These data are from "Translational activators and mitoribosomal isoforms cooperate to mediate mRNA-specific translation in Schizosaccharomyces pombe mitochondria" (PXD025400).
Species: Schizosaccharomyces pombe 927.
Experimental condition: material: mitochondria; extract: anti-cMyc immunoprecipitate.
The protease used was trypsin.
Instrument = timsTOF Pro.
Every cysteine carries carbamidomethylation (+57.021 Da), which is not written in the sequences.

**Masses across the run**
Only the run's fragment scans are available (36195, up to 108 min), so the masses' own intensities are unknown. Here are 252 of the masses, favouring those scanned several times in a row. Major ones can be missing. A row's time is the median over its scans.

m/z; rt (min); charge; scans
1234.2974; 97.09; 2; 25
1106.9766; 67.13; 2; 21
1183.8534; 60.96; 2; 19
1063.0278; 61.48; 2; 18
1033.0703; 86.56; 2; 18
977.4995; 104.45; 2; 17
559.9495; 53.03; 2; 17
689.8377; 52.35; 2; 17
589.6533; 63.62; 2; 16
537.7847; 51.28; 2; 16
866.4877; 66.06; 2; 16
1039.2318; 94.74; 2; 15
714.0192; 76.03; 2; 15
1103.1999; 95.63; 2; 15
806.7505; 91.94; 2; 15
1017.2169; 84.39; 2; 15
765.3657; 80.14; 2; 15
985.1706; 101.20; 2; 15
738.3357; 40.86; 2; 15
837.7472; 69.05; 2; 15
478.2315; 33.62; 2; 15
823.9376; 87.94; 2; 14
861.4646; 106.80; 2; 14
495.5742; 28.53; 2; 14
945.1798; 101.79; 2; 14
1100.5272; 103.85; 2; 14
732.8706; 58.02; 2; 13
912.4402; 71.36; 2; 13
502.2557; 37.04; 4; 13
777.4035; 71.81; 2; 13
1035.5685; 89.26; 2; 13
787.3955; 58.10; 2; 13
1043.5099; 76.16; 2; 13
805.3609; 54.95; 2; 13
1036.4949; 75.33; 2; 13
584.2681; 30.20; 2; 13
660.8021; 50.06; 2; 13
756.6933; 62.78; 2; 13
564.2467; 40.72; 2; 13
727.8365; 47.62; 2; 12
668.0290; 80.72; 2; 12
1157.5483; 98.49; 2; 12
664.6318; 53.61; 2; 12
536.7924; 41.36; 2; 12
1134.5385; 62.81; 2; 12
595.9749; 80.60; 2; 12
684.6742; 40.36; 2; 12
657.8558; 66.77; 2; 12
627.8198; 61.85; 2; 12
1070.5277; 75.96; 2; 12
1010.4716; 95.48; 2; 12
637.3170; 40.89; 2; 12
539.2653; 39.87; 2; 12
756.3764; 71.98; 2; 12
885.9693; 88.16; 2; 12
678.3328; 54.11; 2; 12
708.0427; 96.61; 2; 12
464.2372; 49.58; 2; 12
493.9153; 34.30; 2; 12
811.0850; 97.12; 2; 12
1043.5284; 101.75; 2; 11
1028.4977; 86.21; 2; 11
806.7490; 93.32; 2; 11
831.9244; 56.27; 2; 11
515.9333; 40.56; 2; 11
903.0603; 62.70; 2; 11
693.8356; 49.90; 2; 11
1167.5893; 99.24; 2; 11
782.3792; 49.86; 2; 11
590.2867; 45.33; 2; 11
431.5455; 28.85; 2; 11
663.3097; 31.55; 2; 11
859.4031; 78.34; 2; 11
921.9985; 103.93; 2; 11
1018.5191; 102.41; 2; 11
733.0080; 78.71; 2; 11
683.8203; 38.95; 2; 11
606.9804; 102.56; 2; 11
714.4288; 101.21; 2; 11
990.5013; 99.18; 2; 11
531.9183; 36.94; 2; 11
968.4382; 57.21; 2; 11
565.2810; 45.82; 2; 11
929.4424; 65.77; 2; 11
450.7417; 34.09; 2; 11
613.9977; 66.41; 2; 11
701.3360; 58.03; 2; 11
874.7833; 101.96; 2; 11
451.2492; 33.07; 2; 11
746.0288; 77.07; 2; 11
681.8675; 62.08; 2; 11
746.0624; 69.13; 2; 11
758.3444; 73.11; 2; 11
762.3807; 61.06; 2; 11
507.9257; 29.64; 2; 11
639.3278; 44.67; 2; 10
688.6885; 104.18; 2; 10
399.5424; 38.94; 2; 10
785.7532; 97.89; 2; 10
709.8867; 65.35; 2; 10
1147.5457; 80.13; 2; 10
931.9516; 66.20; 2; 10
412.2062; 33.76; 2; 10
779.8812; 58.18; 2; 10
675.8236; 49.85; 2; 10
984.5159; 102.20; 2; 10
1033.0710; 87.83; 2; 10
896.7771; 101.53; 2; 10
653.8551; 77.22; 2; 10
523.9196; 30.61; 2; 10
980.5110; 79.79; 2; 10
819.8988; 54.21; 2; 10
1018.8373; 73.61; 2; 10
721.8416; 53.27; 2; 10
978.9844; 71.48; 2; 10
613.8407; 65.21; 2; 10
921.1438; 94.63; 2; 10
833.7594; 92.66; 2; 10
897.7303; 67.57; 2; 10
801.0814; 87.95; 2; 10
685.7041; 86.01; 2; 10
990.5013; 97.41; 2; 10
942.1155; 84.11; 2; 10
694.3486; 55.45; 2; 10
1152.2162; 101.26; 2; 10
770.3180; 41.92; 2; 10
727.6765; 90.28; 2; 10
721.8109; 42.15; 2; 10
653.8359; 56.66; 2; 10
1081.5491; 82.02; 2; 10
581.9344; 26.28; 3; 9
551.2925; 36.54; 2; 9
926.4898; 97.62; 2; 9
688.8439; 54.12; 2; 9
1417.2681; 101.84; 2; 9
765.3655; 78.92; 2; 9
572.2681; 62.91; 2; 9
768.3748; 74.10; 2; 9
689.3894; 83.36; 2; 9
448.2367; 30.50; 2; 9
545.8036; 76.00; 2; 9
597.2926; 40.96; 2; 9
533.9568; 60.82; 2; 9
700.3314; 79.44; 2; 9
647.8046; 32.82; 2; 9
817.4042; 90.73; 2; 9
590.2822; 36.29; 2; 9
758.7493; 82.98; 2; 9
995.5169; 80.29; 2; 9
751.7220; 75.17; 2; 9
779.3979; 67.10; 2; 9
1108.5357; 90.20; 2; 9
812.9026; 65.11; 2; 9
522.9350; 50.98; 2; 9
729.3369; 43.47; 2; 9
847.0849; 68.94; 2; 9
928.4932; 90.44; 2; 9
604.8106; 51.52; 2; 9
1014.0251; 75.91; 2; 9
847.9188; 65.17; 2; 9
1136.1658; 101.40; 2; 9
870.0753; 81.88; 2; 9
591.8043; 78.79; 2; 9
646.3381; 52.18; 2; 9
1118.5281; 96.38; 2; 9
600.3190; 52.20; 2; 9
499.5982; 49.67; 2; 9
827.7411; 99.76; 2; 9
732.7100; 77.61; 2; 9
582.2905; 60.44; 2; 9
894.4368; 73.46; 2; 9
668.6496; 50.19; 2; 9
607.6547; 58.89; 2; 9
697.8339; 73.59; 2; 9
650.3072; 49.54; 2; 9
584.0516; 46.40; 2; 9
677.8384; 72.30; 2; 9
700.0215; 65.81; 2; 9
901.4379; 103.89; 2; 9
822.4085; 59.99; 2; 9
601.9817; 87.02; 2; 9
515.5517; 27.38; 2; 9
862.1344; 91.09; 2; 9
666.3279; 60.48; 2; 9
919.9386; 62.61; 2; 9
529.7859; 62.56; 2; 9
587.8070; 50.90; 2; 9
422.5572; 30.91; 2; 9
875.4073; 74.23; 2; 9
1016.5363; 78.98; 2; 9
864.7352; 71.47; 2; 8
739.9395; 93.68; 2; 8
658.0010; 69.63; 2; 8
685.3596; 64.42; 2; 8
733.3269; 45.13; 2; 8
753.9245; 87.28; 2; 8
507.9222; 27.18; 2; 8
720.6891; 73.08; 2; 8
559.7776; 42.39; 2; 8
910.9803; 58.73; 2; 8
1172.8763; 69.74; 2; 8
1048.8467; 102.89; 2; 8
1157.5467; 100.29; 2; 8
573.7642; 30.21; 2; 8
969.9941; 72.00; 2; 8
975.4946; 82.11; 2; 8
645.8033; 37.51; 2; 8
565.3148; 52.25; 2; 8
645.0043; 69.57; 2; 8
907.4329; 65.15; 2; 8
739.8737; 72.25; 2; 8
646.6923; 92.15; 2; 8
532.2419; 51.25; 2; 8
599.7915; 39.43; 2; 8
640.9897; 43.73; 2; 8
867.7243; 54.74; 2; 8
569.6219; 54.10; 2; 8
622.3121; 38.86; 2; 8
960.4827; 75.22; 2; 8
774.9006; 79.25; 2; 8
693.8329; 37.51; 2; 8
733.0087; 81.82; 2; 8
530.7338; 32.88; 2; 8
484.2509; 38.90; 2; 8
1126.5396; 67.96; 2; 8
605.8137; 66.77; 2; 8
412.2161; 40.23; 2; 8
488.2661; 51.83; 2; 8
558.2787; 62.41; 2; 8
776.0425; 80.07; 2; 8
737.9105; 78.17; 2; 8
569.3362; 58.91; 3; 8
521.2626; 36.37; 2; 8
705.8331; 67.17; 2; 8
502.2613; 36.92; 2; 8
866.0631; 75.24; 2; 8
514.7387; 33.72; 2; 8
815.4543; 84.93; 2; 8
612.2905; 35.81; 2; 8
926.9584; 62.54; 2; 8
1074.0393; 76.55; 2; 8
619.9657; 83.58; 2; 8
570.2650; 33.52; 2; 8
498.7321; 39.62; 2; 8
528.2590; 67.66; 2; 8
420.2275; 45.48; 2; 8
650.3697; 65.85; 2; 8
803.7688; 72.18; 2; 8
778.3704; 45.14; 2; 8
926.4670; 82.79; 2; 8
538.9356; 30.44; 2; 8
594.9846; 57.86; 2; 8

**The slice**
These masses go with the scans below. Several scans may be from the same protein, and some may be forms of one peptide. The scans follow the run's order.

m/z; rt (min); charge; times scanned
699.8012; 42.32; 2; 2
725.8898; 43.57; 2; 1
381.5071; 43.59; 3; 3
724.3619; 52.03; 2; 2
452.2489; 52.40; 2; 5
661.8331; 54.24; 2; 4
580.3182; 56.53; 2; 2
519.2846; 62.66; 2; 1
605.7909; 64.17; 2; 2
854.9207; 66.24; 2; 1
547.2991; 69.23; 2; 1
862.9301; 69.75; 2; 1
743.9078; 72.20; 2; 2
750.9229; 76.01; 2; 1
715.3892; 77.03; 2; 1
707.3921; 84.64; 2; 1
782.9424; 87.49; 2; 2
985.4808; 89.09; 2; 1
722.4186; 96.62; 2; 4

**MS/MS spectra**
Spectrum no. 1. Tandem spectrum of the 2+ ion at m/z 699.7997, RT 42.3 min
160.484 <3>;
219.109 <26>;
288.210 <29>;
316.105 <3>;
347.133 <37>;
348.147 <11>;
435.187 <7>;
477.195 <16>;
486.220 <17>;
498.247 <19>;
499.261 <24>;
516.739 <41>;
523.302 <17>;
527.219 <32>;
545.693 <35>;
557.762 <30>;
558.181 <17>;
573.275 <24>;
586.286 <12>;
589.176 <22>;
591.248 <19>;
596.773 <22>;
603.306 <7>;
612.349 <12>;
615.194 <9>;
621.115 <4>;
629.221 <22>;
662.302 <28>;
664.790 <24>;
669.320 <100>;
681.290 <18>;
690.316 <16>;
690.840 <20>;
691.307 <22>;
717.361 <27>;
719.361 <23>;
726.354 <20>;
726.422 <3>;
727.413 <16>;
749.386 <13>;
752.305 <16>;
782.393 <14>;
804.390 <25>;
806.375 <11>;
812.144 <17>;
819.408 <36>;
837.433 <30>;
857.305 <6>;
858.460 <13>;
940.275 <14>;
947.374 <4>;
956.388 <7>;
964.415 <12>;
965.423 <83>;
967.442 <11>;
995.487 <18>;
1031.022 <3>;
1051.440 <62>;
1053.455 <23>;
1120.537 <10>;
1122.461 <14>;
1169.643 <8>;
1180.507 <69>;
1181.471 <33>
Peak assignments: b2 at 219.109; b4 at 435.187; y5-17 at 586.286; y5 at 603.306; y6 at 717.361; y7 at 804.390; y8-17 at 947.374; y8 at 964.415; y9 at 1051.440; y10 at 1180.507
Sequence: AFESCSNDEALR
Confidence: near certain, 99%
From: Probable 26S proteasome regulatory subunit rpn9 (rpn9, Q9US13)

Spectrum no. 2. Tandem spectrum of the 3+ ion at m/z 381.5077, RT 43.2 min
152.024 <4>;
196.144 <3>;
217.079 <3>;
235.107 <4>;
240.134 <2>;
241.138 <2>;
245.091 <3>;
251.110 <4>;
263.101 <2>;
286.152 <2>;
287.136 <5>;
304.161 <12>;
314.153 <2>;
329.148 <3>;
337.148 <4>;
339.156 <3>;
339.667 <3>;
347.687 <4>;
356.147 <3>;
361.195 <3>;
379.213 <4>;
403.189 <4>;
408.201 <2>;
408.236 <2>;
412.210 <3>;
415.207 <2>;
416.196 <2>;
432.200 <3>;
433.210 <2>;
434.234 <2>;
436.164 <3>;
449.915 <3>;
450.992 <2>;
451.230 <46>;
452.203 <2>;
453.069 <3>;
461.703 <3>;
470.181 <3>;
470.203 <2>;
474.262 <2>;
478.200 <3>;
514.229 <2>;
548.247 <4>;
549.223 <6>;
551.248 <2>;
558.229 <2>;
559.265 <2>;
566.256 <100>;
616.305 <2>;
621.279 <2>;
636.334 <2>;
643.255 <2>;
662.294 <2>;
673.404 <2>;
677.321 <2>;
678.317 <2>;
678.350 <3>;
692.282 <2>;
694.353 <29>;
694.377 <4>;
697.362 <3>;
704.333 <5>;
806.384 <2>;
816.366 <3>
Peak assignments: int FD-28 at 235.107; int FD at 263.101; y2-18 at 286.152; y2-17 at 287.136; y2 at 304.161; y3 at 451.230; y4-18 at 548.247; y4 at 566.256; y5-17 at 677.321; b6 at 692.282; y5 at 694.353
Sequence: GFDEKDFER
Confidence: near certain, 99%
From: Serine hydroxymethyltransferase, mitochondrial (shm2, Q10104)

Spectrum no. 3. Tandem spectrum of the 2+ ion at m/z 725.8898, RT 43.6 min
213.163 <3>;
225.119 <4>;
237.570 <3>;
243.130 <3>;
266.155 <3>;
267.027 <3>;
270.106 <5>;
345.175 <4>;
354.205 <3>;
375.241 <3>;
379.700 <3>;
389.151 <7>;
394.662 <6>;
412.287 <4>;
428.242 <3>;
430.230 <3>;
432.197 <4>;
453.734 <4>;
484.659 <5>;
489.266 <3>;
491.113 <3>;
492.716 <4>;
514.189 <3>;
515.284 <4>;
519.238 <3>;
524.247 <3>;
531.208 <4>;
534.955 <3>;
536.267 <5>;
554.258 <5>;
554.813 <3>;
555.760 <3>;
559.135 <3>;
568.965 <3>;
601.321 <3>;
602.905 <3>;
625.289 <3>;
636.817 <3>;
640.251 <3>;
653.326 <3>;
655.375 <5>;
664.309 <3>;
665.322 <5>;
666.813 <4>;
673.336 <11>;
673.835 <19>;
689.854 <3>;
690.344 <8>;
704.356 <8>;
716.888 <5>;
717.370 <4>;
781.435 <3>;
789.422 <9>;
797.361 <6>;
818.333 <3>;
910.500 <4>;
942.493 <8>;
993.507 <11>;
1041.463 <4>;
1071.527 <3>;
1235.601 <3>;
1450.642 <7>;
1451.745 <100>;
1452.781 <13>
Peak assignments: b3 at 345.175; b5 at 515.284; y12-17(2+) at 653.326; y6-17 at 673.336; y6 at 690.344; precursor-18(2+) at 716.888; precursor-17(2+) at 717.370; y7 at 789.422; y9 at 993.507
Sequence: KSELGFVQSQTAR
Confidence: very likely, 90%
From: Myosin-51 (myo51, O74805)

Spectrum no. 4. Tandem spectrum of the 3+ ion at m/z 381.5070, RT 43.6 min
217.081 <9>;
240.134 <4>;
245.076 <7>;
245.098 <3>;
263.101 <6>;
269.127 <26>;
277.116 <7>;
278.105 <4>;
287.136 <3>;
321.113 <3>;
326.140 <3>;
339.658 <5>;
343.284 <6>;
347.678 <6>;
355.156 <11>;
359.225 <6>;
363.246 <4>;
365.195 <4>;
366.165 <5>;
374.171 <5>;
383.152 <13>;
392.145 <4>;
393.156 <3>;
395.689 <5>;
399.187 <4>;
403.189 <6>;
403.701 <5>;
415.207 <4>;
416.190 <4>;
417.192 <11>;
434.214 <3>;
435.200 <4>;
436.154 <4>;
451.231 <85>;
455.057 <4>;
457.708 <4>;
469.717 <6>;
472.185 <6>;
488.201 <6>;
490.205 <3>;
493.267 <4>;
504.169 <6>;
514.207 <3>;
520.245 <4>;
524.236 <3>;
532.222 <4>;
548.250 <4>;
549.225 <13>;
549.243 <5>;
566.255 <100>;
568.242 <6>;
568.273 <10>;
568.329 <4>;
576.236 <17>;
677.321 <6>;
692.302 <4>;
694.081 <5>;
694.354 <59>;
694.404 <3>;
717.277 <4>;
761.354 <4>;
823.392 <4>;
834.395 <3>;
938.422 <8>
The same precursor as scan 2 and at about the same time. Recurring here: scan 2's y3, y4 and y5.
Peak assignments: int DE-28 at 217.081; int DE at 245.076; int FD at 263.101; y2-17 at 287.136; y5(2+) at 347.678; int FDE at 392.145; y6-18(2+) at 403.189; y3 at 451.231; y7(2+) at 469.717; int DEKD at 488.201; int FDEK at 520.245; y4-18 at 548.250; y4-17 at 549.225; y4 at 566.255; y5-17 at 677.321; b6 at 692.302; y5 at 694.354; y6 at 823.392; y7 at 938.422
Sequence: GFDEKDFER
Confidence: near certain, 99%
From: Serine hydroxymethyltransferase, mitochondrial (shm2, Q10104)

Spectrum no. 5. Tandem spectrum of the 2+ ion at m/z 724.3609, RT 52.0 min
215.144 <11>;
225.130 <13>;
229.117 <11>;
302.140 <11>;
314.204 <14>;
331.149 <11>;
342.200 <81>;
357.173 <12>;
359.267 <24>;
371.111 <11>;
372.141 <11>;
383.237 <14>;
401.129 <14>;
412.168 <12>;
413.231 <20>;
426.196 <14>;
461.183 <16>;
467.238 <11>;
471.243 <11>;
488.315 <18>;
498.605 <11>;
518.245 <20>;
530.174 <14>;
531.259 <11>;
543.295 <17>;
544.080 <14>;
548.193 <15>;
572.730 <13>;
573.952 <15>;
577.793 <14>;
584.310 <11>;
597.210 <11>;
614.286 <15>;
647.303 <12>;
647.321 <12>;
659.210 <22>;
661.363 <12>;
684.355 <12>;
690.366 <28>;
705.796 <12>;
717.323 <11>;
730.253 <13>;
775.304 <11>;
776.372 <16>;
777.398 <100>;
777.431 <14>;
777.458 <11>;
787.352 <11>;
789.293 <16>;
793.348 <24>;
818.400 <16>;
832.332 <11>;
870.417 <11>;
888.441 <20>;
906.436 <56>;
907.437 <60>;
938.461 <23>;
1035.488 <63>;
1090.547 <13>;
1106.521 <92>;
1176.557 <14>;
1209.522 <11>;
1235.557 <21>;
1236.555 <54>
Peak assignments: int VE at 229.117; a3 at 314.204; b3 at 342.200; y3 at 359.267; b4 at 413.231; y4 at 488.315; y9(2+) at 518.245; y6 at 690.366; y7 at 777.398; y8-18 at 888.441; y8 at 906.436; y8 M+1 at 907.437; y9 at 1035.488; y10 at 1106.521; y11 at 1235.557
Sequence: IVEAEESSDEVLK
Confidence: near certain, 99%
From: Exocyst complex component sec6 (sec6, O74846)

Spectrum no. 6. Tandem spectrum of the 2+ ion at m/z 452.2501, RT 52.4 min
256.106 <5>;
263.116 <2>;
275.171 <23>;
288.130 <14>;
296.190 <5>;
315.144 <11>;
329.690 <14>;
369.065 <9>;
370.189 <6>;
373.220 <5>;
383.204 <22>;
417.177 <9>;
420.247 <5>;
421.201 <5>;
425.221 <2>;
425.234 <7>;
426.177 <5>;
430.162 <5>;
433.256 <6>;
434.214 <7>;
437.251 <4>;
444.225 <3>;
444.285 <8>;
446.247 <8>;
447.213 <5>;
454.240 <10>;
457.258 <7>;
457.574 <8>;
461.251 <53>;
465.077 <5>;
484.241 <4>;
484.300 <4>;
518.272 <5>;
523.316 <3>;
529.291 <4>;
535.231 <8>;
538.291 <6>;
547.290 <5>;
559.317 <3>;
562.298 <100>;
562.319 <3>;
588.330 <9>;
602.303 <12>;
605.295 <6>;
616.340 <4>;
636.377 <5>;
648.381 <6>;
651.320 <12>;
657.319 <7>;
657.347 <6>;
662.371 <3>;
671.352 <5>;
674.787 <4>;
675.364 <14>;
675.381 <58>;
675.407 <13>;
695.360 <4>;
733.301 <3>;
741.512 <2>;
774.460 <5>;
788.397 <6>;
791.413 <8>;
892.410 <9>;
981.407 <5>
Peak assignments: y3 at 275.171; int WAG at 315.144; y4-17 at 444.225; y4 at 461.251; y5 at 562.298; y6 at 675.381
Sequence: EVITWAGK
Confidence: near certain, 99%
From: Serine hydroxymethyltransferase, mitochondrial (shm2, Q10104)

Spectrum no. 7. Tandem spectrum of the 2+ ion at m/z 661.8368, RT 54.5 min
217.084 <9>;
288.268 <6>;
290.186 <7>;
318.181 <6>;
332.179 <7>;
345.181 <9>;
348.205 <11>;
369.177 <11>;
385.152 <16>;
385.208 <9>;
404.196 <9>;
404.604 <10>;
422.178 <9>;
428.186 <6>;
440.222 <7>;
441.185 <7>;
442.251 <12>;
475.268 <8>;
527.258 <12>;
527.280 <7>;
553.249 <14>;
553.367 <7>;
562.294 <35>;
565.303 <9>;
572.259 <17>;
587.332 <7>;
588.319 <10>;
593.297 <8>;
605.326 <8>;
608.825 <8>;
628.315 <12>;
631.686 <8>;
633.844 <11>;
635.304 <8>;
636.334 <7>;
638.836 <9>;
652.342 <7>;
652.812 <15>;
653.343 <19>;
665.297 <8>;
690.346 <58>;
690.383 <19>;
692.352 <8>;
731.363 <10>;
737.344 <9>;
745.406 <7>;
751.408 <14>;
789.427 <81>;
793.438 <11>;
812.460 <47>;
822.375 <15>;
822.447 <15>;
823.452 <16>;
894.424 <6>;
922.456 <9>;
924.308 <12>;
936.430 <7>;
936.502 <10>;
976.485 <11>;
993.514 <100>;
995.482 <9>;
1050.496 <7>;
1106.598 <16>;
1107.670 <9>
Relative to scan 3, the neutral mass is about 128.11 Da lighter. Recurring here: that scan's y6, y7 and y9.
Peak assignments: b2 at 217.084; int LGF at 318.181; b4-18 at 369.177; y4 at 475.268; y5 at 562.294; y6 at 690.346; y7 at 789.427; y8 at 936.502; b9 at 976.485; y9 at 993.514; y10 at 1106.598
Sequence: SELGFVQSQTAR
Confidence: near certain, 99%
From: Myosin-51 (myo51, O74805)

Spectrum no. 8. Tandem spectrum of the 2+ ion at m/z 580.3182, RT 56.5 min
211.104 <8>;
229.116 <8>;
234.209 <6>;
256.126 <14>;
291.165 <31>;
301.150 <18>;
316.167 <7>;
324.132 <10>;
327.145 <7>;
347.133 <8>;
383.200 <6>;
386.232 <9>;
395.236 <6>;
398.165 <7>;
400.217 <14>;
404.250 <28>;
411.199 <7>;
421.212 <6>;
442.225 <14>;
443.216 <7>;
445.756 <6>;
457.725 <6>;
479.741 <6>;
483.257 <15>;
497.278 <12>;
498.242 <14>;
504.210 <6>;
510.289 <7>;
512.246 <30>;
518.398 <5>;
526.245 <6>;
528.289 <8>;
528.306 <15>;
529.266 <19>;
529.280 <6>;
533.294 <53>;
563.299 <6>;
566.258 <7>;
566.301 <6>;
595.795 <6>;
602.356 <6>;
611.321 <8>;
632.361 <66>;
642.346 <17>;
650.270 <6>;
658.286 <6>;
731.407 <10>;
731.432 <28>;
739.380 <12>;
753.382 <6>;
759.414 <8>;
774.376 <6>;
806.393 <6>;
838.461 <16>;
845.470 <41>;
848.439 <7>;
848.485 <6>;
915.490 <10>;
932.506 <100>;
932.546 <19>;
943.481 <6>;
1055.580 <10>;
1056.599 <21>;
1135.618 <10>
Peak assignments: b2-17 at 211.104; y3 at 291.165; int SNV at 301.150; int SNVV at 400.217; y4 at 404.250; b4-18 at 411.199; y5 at 533.294; y6 at 632.361; y7 at 731.432; y8 at 845.470; y9-17 at 915.490; y9 at 932.506
Sequence: NLSNVVEISGK
Confidence: near certain, 99%
From: Probable 26S proteasome regulatory subunit rpn9 (rpn9, Q9US13)

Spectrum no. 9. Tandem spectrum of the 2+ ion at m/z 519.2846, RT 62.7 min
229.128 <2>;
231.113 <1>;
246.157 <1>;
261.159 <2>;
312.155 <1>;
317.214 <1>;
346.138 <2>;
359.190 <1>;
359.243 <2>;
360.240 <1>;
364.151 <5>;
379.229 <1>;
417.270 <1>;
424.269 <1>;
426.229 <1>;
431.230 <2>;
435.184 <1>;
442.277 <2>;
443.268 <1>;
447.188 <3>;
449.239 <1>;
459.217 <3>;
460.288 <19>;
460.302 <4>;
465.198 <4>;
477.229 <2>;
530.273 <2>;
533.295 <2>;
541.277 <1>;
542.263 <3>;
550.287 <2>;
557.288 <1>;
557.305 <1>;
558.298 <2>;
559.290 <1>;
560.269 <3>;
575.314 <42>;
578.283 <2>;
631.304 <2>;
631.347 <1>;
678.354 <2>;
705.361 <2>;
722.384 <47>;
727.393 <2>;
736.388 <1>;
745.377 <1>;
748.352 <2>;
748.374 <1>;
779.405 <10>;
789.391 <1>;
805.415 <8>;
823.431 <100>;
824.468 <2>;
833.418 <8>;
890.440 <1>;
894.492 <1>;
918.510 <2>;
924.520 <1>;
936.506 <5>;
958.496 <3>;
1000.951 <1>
Peak assignments: y2-17 at 229.128; y2 at 246.157; int TFD-18 at 346.138; y3 at 359.243; int TFD at 364.151; y4-18 at 442.277; y4 at 460.288; int TFDT at 465.198; a5 at 550.287; y5-18 at 557.305; b5-18 at 560.269; y5 at 575.314; b5 at 578.283; y6-17 at 705.361; y6 at 722.384; y7-18 at 805.415; y7 at 823.431; y8-18 at 918.510
Sequence: TLTFDTIAR
Confidence: near certain, 99%
From: Probable 26S proteasome regulatory subunit rpn9 (rpn9, Q9US13)

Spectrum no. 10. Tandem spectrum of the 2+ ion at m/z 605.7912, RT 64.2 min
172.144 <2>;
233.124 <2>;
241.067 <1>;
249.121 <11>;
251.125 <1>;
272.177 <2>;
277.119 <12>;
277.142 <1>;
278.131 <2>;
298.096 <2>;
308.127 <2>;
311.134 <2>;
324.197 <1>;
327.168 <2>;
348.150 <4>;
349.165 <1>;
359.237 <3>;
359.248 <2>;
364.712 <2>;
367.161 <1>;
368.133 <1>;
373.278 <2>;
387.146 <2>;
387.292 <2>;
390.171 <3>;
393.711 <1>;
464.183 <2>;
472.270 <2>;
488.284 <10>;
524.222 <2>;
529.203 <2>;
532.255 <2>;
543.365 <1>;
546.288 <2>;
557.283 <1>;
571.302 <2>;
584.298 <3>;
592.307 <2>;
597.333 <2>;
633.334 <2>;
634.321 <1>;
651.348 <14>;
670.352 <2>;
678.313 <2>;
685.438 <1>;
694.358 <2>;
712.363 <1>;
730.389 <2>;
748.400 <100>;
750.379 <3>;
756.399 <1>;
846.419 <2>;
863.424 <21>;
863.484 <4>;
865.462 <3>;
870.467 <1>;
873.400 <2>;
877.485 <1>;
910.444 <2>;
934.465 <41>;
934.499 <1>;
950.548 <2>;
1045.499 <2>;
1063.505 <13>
Peak assignments: a2 at 249.121; b2 at 277.119; b3 at 348.150; y3 at 359.237; y4 at 488.284; y9(2+) at 532.255; y5-18 at 633.334; y5-17 at 634.321; y5 at 651.348; y6-18 at 730.389; y6 at 748.400; y7 at 863.424; y8 at 934.465; y9-18 at 1045.499; y9 at 1063.505
Sequence: FEADPYEALR
Confidence: near certain, 99%
From: Putative phospholipase A2 (plg7, Q9URV1)

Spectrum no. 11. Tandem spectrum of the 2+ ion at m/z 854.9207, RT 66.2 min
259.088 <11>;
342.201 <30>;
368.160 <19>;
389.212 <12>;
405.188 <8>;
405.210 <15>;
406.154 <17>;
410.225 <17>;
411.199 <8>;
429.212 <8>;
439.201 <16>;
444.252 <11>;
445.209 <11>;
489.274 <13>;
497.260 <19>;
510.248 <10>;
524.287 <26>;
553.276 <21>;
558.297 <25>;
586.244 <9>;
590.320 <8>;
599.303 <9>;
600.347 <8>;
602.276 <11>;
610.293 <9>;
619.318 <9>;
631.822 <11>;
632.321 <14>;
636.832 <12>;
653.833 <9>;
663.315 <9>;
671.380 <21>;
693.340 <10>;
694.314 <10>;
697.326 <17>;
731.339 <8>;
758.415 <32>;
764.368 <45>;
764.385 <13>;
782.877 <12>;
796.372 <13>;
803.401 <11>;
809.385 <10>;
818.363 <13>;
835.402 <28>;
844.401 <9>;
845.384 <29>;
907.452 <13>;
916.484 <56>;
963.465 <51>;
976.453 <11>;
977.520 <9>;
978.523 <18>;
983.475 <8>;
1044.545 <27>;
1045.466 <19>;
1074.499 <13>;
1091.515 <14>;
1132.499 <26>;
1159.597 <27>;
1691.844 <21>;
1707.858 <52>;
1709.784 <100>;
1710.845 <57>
Peak assignments: b3 at 342.201; y8-17(2+) at 445.209; y5 at 693.340; y6 at 764.368; y14-18(2+) at 796.372; b7 at 803.401; y7 at 835.402; y9 at 963.465; y10-17 at 1074.499; y10 at 1091.515
Sequence: VLEEFQGAAAENFQR
Confidence: near certain, 99%
From: Exocyst complex component sec6 (sec6, O74846)
Further peaks fit a co-eluting peptide: FGYALNQGTSINAPTR (2+), giving b3 at 368.160; y5 at 558.297; y6 at 671.380; y7 at 758.415; y9 at 916.484; y10 at 1044.545

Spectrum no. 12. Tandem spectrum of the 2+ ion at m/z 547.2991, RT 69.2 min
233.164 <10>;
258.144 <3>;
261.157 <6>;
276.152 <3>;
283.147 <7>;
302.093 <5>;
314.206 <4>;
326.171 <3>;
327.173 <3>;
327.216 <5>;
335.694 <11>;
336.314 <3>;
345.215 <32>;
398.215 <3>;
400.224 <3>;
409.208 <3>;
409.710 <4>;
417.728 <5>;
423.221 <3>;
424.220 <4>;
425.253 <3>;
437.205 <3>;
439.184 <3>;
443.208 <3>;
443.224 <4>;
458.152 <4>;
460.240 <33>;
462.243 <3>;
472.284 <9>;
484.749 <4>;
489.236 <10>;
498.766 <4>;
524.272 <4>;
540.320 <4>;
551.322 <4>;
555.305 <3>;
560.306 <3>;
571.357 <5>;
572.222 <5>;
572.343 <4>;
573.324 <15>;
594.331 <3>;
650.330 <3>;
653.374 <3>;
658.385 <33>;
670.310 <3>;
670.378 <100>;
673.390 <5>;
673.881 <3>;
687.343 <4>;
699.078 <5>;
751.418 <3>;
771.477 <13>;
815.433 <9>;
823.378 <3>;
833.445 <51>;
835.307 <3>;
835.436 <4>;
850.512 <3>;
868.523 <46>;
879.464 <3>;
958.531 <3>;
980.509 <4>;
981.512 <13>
Peak assignments: a2 at 233.164; b2 at 261.157; int PLD at 326.171; y6-17(2+) at 327.173; y6(2+) at 335.694; y3 at 345.215; int PLDP at 423.221; b3 at 424.220; y4-17 at 443.208; y4 at 460.240; int YPLD at 489.236; int PLDPT at 524.272; y5-18 at 555.305; y5 at 573.324; y6 at 670.378; y7-18 at 815.433; y7 at 833.445; y8 at 980.509
Sequence: IFYPLDPTK
Confidence: near certain, 99%
From: Putative phospholipase A2 (plg7, Q9URV1)

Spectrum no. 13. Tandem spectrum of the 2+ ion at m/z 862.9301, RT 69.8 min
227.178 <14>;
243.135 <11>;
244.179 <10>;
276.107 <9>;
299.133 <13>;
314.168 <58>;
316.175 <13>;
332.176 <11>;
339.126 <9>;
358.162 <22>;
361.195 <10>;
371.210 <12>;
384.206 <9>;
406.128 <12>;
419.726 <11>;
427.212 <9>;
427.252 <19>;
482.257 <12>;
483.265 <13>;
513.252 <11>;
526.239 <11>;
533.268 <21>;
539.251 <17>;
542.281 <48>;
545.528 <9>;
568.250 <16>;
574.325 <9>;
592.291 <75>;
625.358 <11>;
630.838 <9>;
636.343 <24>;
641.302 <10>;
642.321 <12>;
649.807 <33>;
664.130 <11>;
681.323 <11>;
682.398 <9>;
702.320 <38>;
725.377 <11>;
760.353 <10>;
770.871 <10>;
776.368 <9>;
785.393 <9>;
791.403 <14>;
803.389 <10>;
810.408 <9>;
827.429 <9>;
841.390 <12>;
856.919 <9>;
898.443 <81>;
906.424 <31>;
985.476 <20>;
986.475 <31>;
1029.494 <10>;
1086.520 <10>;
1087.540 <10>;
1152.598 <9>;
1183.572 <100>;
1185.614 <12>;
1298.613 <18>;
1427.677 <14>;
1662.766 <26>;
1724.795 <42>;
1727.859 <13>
Peak assignments: int IE at 243.135; b3 at 314.168; int EID at 358.162; b4 at 427.252; y4 at 539.251; b5 at 542.281; y10(2+) at 592.291; y11-17(2+) at 641.302; y11(2+) at 649.807; y5 at 702.320; y13(2+) at 770.871; b8 at 827.429; y7 at 898.443; y8 at 985.476; y9 at 1086.520; y10 at 1183.572; y11 at 1298.613
Sequence: AIEIDPTSPVYYSNR
Confidence: near certain, 99%
From: Small glutamine-rich tetratricopeptide repeat-containing protein 2 (sgt2, O13797)

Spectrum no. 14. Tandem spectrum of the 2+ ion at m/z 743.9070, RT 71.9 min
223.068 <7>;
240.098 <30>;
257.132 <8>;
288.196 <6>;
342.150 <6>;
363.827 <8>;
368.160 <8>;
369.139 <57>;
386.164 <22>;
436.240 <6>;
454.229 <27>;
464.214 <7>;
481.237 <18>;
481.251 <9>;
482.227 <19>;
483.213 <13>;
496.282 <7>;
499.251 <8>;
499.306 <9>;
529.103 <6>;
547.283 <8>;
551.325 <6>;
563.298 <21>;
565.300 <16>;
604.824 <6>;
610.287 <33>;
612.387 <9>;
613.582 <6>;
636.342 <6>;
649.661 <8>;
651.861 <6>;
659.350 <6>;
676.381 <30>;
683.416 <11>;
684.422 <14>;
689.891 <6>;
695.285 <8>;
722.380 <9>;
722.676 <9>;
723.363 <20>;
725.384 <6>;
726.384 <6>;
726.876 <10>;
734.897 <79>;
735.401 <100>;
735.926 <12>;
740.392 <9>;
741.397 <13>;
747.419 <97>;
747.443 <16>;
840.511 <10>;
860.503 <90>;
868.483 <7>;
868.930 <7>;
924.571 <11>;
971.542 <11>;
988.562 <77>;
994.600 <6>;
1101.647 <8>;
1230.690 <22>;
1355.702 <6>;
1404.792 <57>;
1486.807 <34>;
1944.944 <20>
Peak assignments: b2-17 at 240.098; b3-18 at 368.160; b3-17 at 369.139; b3 at 386.164; b4-18 at 481.237; b4-17 at 482.227; b4 at 499.251; y9(2+) at 551.325; y4 at 563.298; b5-17 at 610.287; y5-64 at 612.387; y5-17 at 659.350; y5 at 676.381; y6-64 at 683.416; b6-18 at 722.380; b6-17 at 723.363; precursor-18(2+) at 734.897; precursor-18(2+) M+1 at 735.401; b6 at 740.392; y6 at 747.419; y7 at 860.503; y8-17 at 971.542; y8 at 988.562; y9 at 1101.647; y10 at 1230.690; precursor at 1486.807
Sequence: QQEIQIALQM(ox)IR
Confidence: near certain, 99%
From: Putative phospholipase A2 (plg7, Q9URV1)

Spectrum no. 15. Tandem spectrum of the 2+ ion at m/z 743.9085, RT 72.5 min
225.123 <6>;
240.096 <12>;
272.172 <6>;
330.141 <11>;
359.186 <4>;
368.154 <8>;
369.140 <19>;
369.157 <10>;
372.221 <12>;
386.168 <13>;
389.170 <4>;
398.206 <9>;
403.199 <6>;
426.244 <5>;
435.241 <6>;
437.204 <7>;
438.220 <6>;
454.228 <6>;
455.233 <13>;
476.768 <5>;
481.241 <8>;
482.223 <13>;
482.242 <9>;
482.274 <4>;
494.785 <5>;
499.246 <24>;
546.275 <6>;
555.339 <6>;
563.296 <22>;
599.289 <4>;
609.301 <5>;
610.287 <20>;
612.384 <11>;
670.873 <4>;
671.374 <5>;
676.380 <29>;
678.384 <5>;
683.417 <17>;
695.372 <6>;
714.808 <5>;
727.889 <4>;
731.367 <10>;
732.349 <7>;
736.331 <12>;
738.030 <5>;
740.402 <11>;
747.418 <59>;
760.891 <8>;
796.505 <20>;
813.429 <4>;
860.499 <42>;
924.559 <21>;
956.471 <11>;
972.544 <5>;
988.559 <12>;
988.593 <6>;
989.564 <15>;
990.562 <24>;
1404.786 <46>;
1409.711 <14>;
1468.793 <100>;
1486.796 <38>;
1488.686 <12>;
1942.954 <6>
Same precursor as scan 14. Recurring here: that scan's b3, b4, b6, y4, y5, y6, y7 and y8.
Peak assignments: b2-17 at 240.096; b3-18 at 368.154; b3-17 at 369.140; b3 at 386.168; y3 at 435.241; b4-18 at 481.241; b4-17 at 482.223; y8(2+) at 494.785; b4 at 499.246; y4-17 at 546.275; y4 at 563.296; b5-18 at 609.301; b5-17 at 610.287; y5-64 at 612.384; y11-18(2+) at 670.873; y11-17(2+) at 671.374; y5 at 676.380; y6-64 at 683.417; b6 at 740.402; y6 at 747.418; y7-64 at 796.505; y7 at 860.499; y8-64 at 924.559; y8 at 988.559; precursor at 1486.796
Sequence: QQEIQIALQM(ox)IR
Confidence: near certain, 99%
From: Putative phospholipase A2 (plg7, Q9URV1)

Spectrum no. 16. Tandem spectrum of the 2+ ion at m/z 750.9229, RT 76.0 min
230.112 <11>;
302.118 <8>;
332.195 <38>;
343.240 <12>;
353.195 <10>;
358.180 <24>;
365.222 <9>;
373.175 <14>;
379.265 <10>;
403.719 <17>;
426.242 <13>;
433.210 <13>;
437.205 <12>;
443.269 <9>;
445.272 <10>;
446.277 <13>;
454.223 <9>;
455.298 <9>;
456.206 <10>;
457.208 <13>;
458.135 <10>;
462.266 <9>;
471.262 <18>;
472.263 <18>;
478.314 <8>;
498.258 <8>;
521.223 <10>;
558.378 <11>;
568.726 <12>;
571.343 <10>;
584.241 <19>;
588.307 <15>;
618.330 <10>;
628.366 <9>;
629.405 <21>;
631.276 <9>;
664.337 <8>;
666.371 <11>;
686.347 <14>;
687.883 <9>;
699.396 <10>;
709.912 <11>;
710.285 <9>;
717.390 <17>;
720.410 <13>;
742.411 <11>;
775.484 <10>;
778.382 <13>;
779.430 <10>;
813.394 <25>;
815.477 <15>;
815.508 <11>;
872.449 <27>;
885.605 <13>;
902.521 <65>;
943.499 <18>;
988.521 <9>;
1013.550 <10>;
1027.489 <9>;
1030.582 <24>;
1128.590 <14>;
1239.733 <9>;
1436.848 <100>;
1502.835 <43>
Peak assignments: y3 at 332.195; b3 at 358.180; a4 at 443.269; y4 at 445.272; b4 at 471.262; y6 at 629.405; b6 at 686.347; precursor-17(2+) at 742.411; y8 at 815.508; b8 at 872.449; y9 at 902.521; b9 at 943.499; y10-17 at 1013.550; y10 at 1030.582; y12-17 at 1239.733
Sequence: M(ox)PLLQSSVALLGQK
Confidence: near certain, 99%
From: Probable 26S proteasome regulatory subunit rpn9 (rpn9, Q9US13)

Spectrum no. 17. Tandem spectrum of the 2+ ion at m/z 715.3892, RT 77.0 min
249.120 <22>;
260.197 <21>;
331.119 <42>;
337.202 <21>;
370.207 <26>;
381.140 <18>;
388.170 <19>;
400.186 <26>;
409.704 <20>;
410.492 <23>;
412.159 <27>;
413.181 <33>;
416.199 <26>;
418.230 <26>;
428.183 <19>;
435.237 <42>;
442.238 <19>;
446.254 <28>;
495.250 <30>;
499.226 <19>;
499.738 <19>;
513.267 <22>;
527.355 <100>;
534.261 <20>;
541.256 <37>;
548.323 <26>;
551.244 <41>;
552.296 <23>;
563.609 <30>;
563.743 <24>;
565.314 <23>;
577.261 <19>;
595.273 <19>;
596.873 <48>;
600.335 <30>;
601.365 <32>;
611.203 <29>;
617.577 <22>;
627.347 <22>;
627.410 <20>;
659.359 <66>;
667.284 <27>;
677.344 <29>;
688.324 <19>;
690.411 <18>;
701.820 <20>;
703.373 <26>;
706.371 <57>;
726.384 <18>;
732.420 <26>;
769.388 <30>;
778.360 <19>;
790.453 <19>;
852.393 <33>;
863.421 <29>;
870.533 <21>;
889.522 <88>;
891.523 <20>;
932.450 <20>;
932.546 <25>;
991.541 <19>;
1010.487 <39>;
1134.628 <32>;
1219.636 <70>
Peak assignments: y3 at 435.237; a5 at 513.267; b5 at 541.256; y4 at 548.323; precursor-18(2+) at 706.371; b7 at 769.388; y6 at 790.453; y7 at 889.522; y10 at 1219.636
Sequence: IPSNEVELLIM(ox)R
Confidence: near certain, 99%
From: Probable 26S proteasome regulatory subunit rpn9 (rpn9, Q9US13)

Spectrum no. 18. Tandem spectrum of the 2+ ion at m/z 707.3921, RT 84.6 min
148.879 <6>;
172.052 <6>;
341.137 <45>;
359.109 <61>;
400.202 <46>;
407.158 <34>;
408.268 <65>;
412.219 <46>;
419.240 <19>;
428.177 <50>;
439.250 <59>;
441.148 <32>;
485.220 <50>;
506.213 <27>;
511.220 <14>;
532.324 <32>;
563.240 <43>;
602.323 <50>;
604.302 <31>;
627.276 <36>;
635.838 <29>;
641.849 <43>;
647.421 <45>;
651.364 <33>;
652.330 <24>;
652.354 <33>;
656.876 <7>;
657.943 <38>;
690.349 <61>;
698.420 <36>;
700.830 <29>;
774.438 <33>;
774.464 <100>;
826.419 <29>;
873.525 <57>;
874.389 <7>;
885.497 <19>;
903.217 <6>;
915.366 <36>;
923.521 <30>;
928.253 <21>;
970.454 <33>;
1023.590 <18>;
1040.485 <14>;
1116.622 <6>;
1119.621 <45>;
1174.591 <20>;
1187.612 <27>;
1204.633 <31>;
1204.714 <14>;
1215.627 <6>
Relative to scan 17, the neutral mass is about 15.99 Da lighter. Shifted by that mass: scan 17's y3 to 419.240, y4 to 532.324, y6 to 774.464, y7 to 873.525.
Peak assignments: b4 at 412.219; y3 at 419.240; int PSNE at 428.177; y4 at 532.324; y10(2+) at 602.323; y11-18(2+) at 641.849; y6 at 774.464; y7 at 873.525; y9 at 1116.622
Sequence: IPSNEVELLIMR
Confidence: near certain, 99%
From: Probable 26S proteasome regulatory subunit rpn9 (rpn9, Q9US13)

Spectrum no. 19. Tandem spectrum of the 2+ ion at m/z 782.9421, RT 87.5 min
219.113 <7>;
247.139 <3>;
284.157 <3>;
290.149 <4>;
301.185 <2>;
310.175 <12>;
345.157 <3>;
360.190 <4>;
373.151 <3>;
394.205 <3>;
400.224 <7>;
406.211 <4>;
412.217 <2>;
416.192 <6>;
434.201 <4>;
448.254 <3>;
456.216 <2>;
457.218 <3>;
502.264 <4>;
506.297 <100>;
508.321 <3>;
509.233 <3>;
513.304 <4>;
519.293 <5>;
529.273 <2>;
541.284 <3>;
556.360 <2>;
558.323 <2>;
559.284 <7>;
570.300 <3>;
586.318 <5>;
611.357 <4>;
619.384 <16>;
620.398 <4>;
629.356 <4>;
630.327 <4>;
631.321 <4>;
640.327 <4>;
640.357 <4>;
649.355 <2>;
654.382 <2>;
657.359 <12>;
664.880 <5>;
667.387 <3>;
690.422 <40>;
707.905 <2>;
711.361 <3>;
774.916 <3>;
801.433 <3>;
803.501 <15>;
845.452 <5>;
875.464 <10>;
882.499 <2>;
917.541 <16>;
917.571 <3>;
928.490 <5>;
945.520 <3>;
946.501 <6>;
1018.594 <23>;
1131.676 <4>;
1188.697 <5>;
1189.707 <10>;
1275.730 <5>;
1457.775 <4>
Peak assignments: b2 at 219.113; b3 at 290.149; y2 at 310.175; int PVY at 360.190; a5 at 406.211; b5-18 at 416.192; b5 at 434.201; y4 at 506.297; b6-18 at 529.273; y5 at 619.384; b7-18 at 630.327; y13-18(2+) at 664.880; y6 at 690.422; y7 at 803.501; b9 at 875.464; y8 at 917.541; b10-18 at 928.490; b10 at 946.501; y9 at 1018.594; y10 at 1131.676; y11 at 1188.697; y12 at 1275.730
Sequence: AFASGLTNLALPVYK
Confidence: near certain, 99%
From: Putative phospholipase A2 (plg7, Q9URV1)

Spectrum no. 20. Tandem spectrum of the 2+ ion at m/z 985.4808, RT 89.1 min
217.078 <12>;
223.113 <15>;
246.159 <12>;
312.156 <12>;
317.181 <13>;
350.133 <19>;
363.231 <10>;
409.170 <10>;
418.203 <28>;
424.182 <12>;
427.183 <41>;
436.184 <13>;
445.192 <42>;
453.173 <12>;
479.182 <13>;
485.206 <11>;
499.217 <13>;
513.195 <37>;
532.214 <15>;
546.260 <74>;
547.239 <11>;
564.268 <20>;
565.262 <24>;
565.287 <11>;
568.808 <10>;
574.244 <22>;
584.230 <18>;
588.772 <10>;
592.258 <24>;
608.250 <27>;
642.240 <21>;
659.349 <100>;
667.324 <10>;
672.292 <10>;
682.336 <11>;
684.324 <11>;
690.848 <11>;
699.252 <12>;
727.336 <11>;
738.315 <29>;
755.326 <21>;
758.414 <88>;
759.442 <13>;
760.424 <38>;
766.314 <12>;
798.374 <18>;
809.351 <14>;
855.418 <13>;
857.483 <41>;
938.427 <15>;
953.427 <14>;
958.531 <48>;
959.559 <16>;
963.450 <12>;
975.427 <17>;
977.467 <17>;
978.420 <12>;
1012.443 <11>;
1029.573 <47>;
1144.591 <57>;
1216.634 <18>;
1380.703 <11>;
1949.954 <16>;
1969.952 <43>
Peak assignments: b3-18 at 312.156; int SDF at 350.133; y3 at 418.203; b4-18 at 427.183; b4 at 445.192; int SDFY at 513.195; y4 at 546.260; a5 at 564.268; b5-18 at 574.244; b5 at 592.258; y5 at 659.349; b6 at 755.326; y6 at 758.414; y15-18(2+) at 855.418; y7 at 857.483; y8 at 958.531; b9 at 1012.443; y9 at 1029.573; y10 at 1144.591; precursor at 1969.952
Sequence: EISDFYADATVVLQNER
Confidence: near certain, 99%
From: Putative phospholipase A2 (plg7, Q9URV1)

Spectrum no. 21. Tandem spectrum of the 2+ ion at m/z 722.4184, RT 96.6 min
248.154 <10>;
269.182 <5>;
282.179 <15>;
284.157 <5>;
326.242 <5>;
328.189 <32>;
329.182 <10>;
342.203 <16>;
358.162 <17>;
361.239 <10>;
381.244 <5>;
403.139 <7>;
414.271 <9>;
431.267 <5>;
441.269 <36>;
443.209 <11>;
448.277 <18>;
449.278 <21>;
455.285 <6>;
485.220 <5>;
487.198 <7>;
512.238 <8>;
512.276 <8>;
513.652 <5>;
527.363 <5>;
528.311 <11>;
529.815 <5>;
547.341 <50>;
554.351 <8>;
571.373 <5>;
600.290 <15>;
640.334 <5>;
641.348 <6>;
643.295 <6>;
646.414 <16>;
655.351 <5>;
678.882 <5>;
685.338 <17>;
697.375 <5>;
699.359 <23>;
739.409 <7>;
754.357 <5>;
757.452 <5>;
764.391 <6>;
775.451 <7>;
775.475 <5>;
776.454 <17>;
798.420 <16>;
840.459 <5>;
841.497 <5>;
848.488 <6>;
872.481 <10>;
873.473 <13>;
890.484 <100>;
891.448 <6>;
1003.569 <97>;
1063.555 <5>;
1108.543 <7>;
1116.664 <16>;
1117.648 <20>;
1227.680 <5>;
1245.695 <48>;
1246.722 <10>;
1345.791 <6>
Peak assignments: b3 at 328.189; int VEL at 342.203; int IDE at 358.162; y3 at 361.239; b4 at 441.269; y4 at 448.277; int VELI at 455.285; y5 at 547.341; b5 at 554.351; y6 at 646.414; y7-18 at 757.452; y7 at 775.451; b7 at 798.420; y8-18 at 872.481; y8-17 at 873.473; y8 at 890.484; y9 at 1003.569; y10 at 1116.664; y11-18 at 1227.680; y11 at 1245.695
Sequence: VVELIDEVVSLTK
Confidence: near certain, 99%
From: Serine hydroxymethyltransferase, mitochondrial (shm2, Q10104)

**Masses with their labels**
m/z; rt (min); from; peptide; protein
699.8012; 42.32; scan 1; AFESCSNDEALR; rpn9
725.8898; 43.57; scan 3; KSELGFVQSQTAR; myo51
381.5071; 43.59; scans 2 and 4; GFDEKDFER; shm2
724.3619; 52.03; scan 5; IVEAEESSDEVLK; sec6
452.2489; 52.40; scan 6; EVITWAGK; shm2
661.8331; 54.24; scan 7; SELGFVQSQTAR; myo51
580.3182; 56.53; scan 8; NLSNVVEISGK; rpn9
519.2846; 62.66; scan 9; TLTFDTIAR; rpn9
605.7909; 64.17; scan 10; FEADPYEALR; plg7
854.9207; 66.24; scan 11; VLEEFQGAAAENFQR; sec6
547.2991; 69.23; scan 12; IFYPLDPTK; plg7
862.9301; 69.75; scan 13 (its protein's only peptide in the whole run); AIEIDPTSPVYYSNR; sgt2 (rests on one peptide)
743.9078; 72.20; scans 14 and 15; QQEIQIALQM(ox)IR; plg7
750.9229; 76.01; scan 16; M(ox)PLLQSSVALLGQK; rpn9
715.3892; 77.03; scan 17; IPSNEVELLIM(ox)R; rpn9
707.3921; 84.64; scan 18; IPSNEVELLIMR; rpn9
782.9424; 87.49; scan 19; AFASGLTNLALPVYK; plg7
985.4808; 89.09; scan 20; EISDFYADATVVLQNER; plg7
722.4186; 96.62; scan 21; VVELIDEVVSLTK; shm2

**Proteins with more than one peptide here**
- Scans 1, 8, 9, 16, 17 and 18: 5 peptides of Probable 26S proteasome regulatory subunit rpn9 (rpn9, Q9US13). These scans cover residues 87-98, 263-276, 295-303, 307-318 and 367-377 of its 381 residues.
- Scans 2, 4, 6 and 21: 3 peptides of Serine hydroxymethyltransferase, mitochondrial (shm2, Q10104). These scans cover residues 419-440 and 476-483 of its 488 residues.
- Scans 3 and 7: 2 peptides of Myosin-51 (myo51, O74805). These scans cover residues 994-1006 of its 1471 residues.
- Scans 5 and 11: 2 peptides of Exocyst complex component sec6 (sec6, O74846). These scans cover residues 220-232 and 266-280 of its 752 residues.
- Scans 10, 12, 14, 15, 19 and 20: 5 peptides of Putative phospholipase A2 (plg7, Q9URV1). These scans cover residues 51-59, 90-104, 178-194, 199-210 and 390-399 of its 438 residues.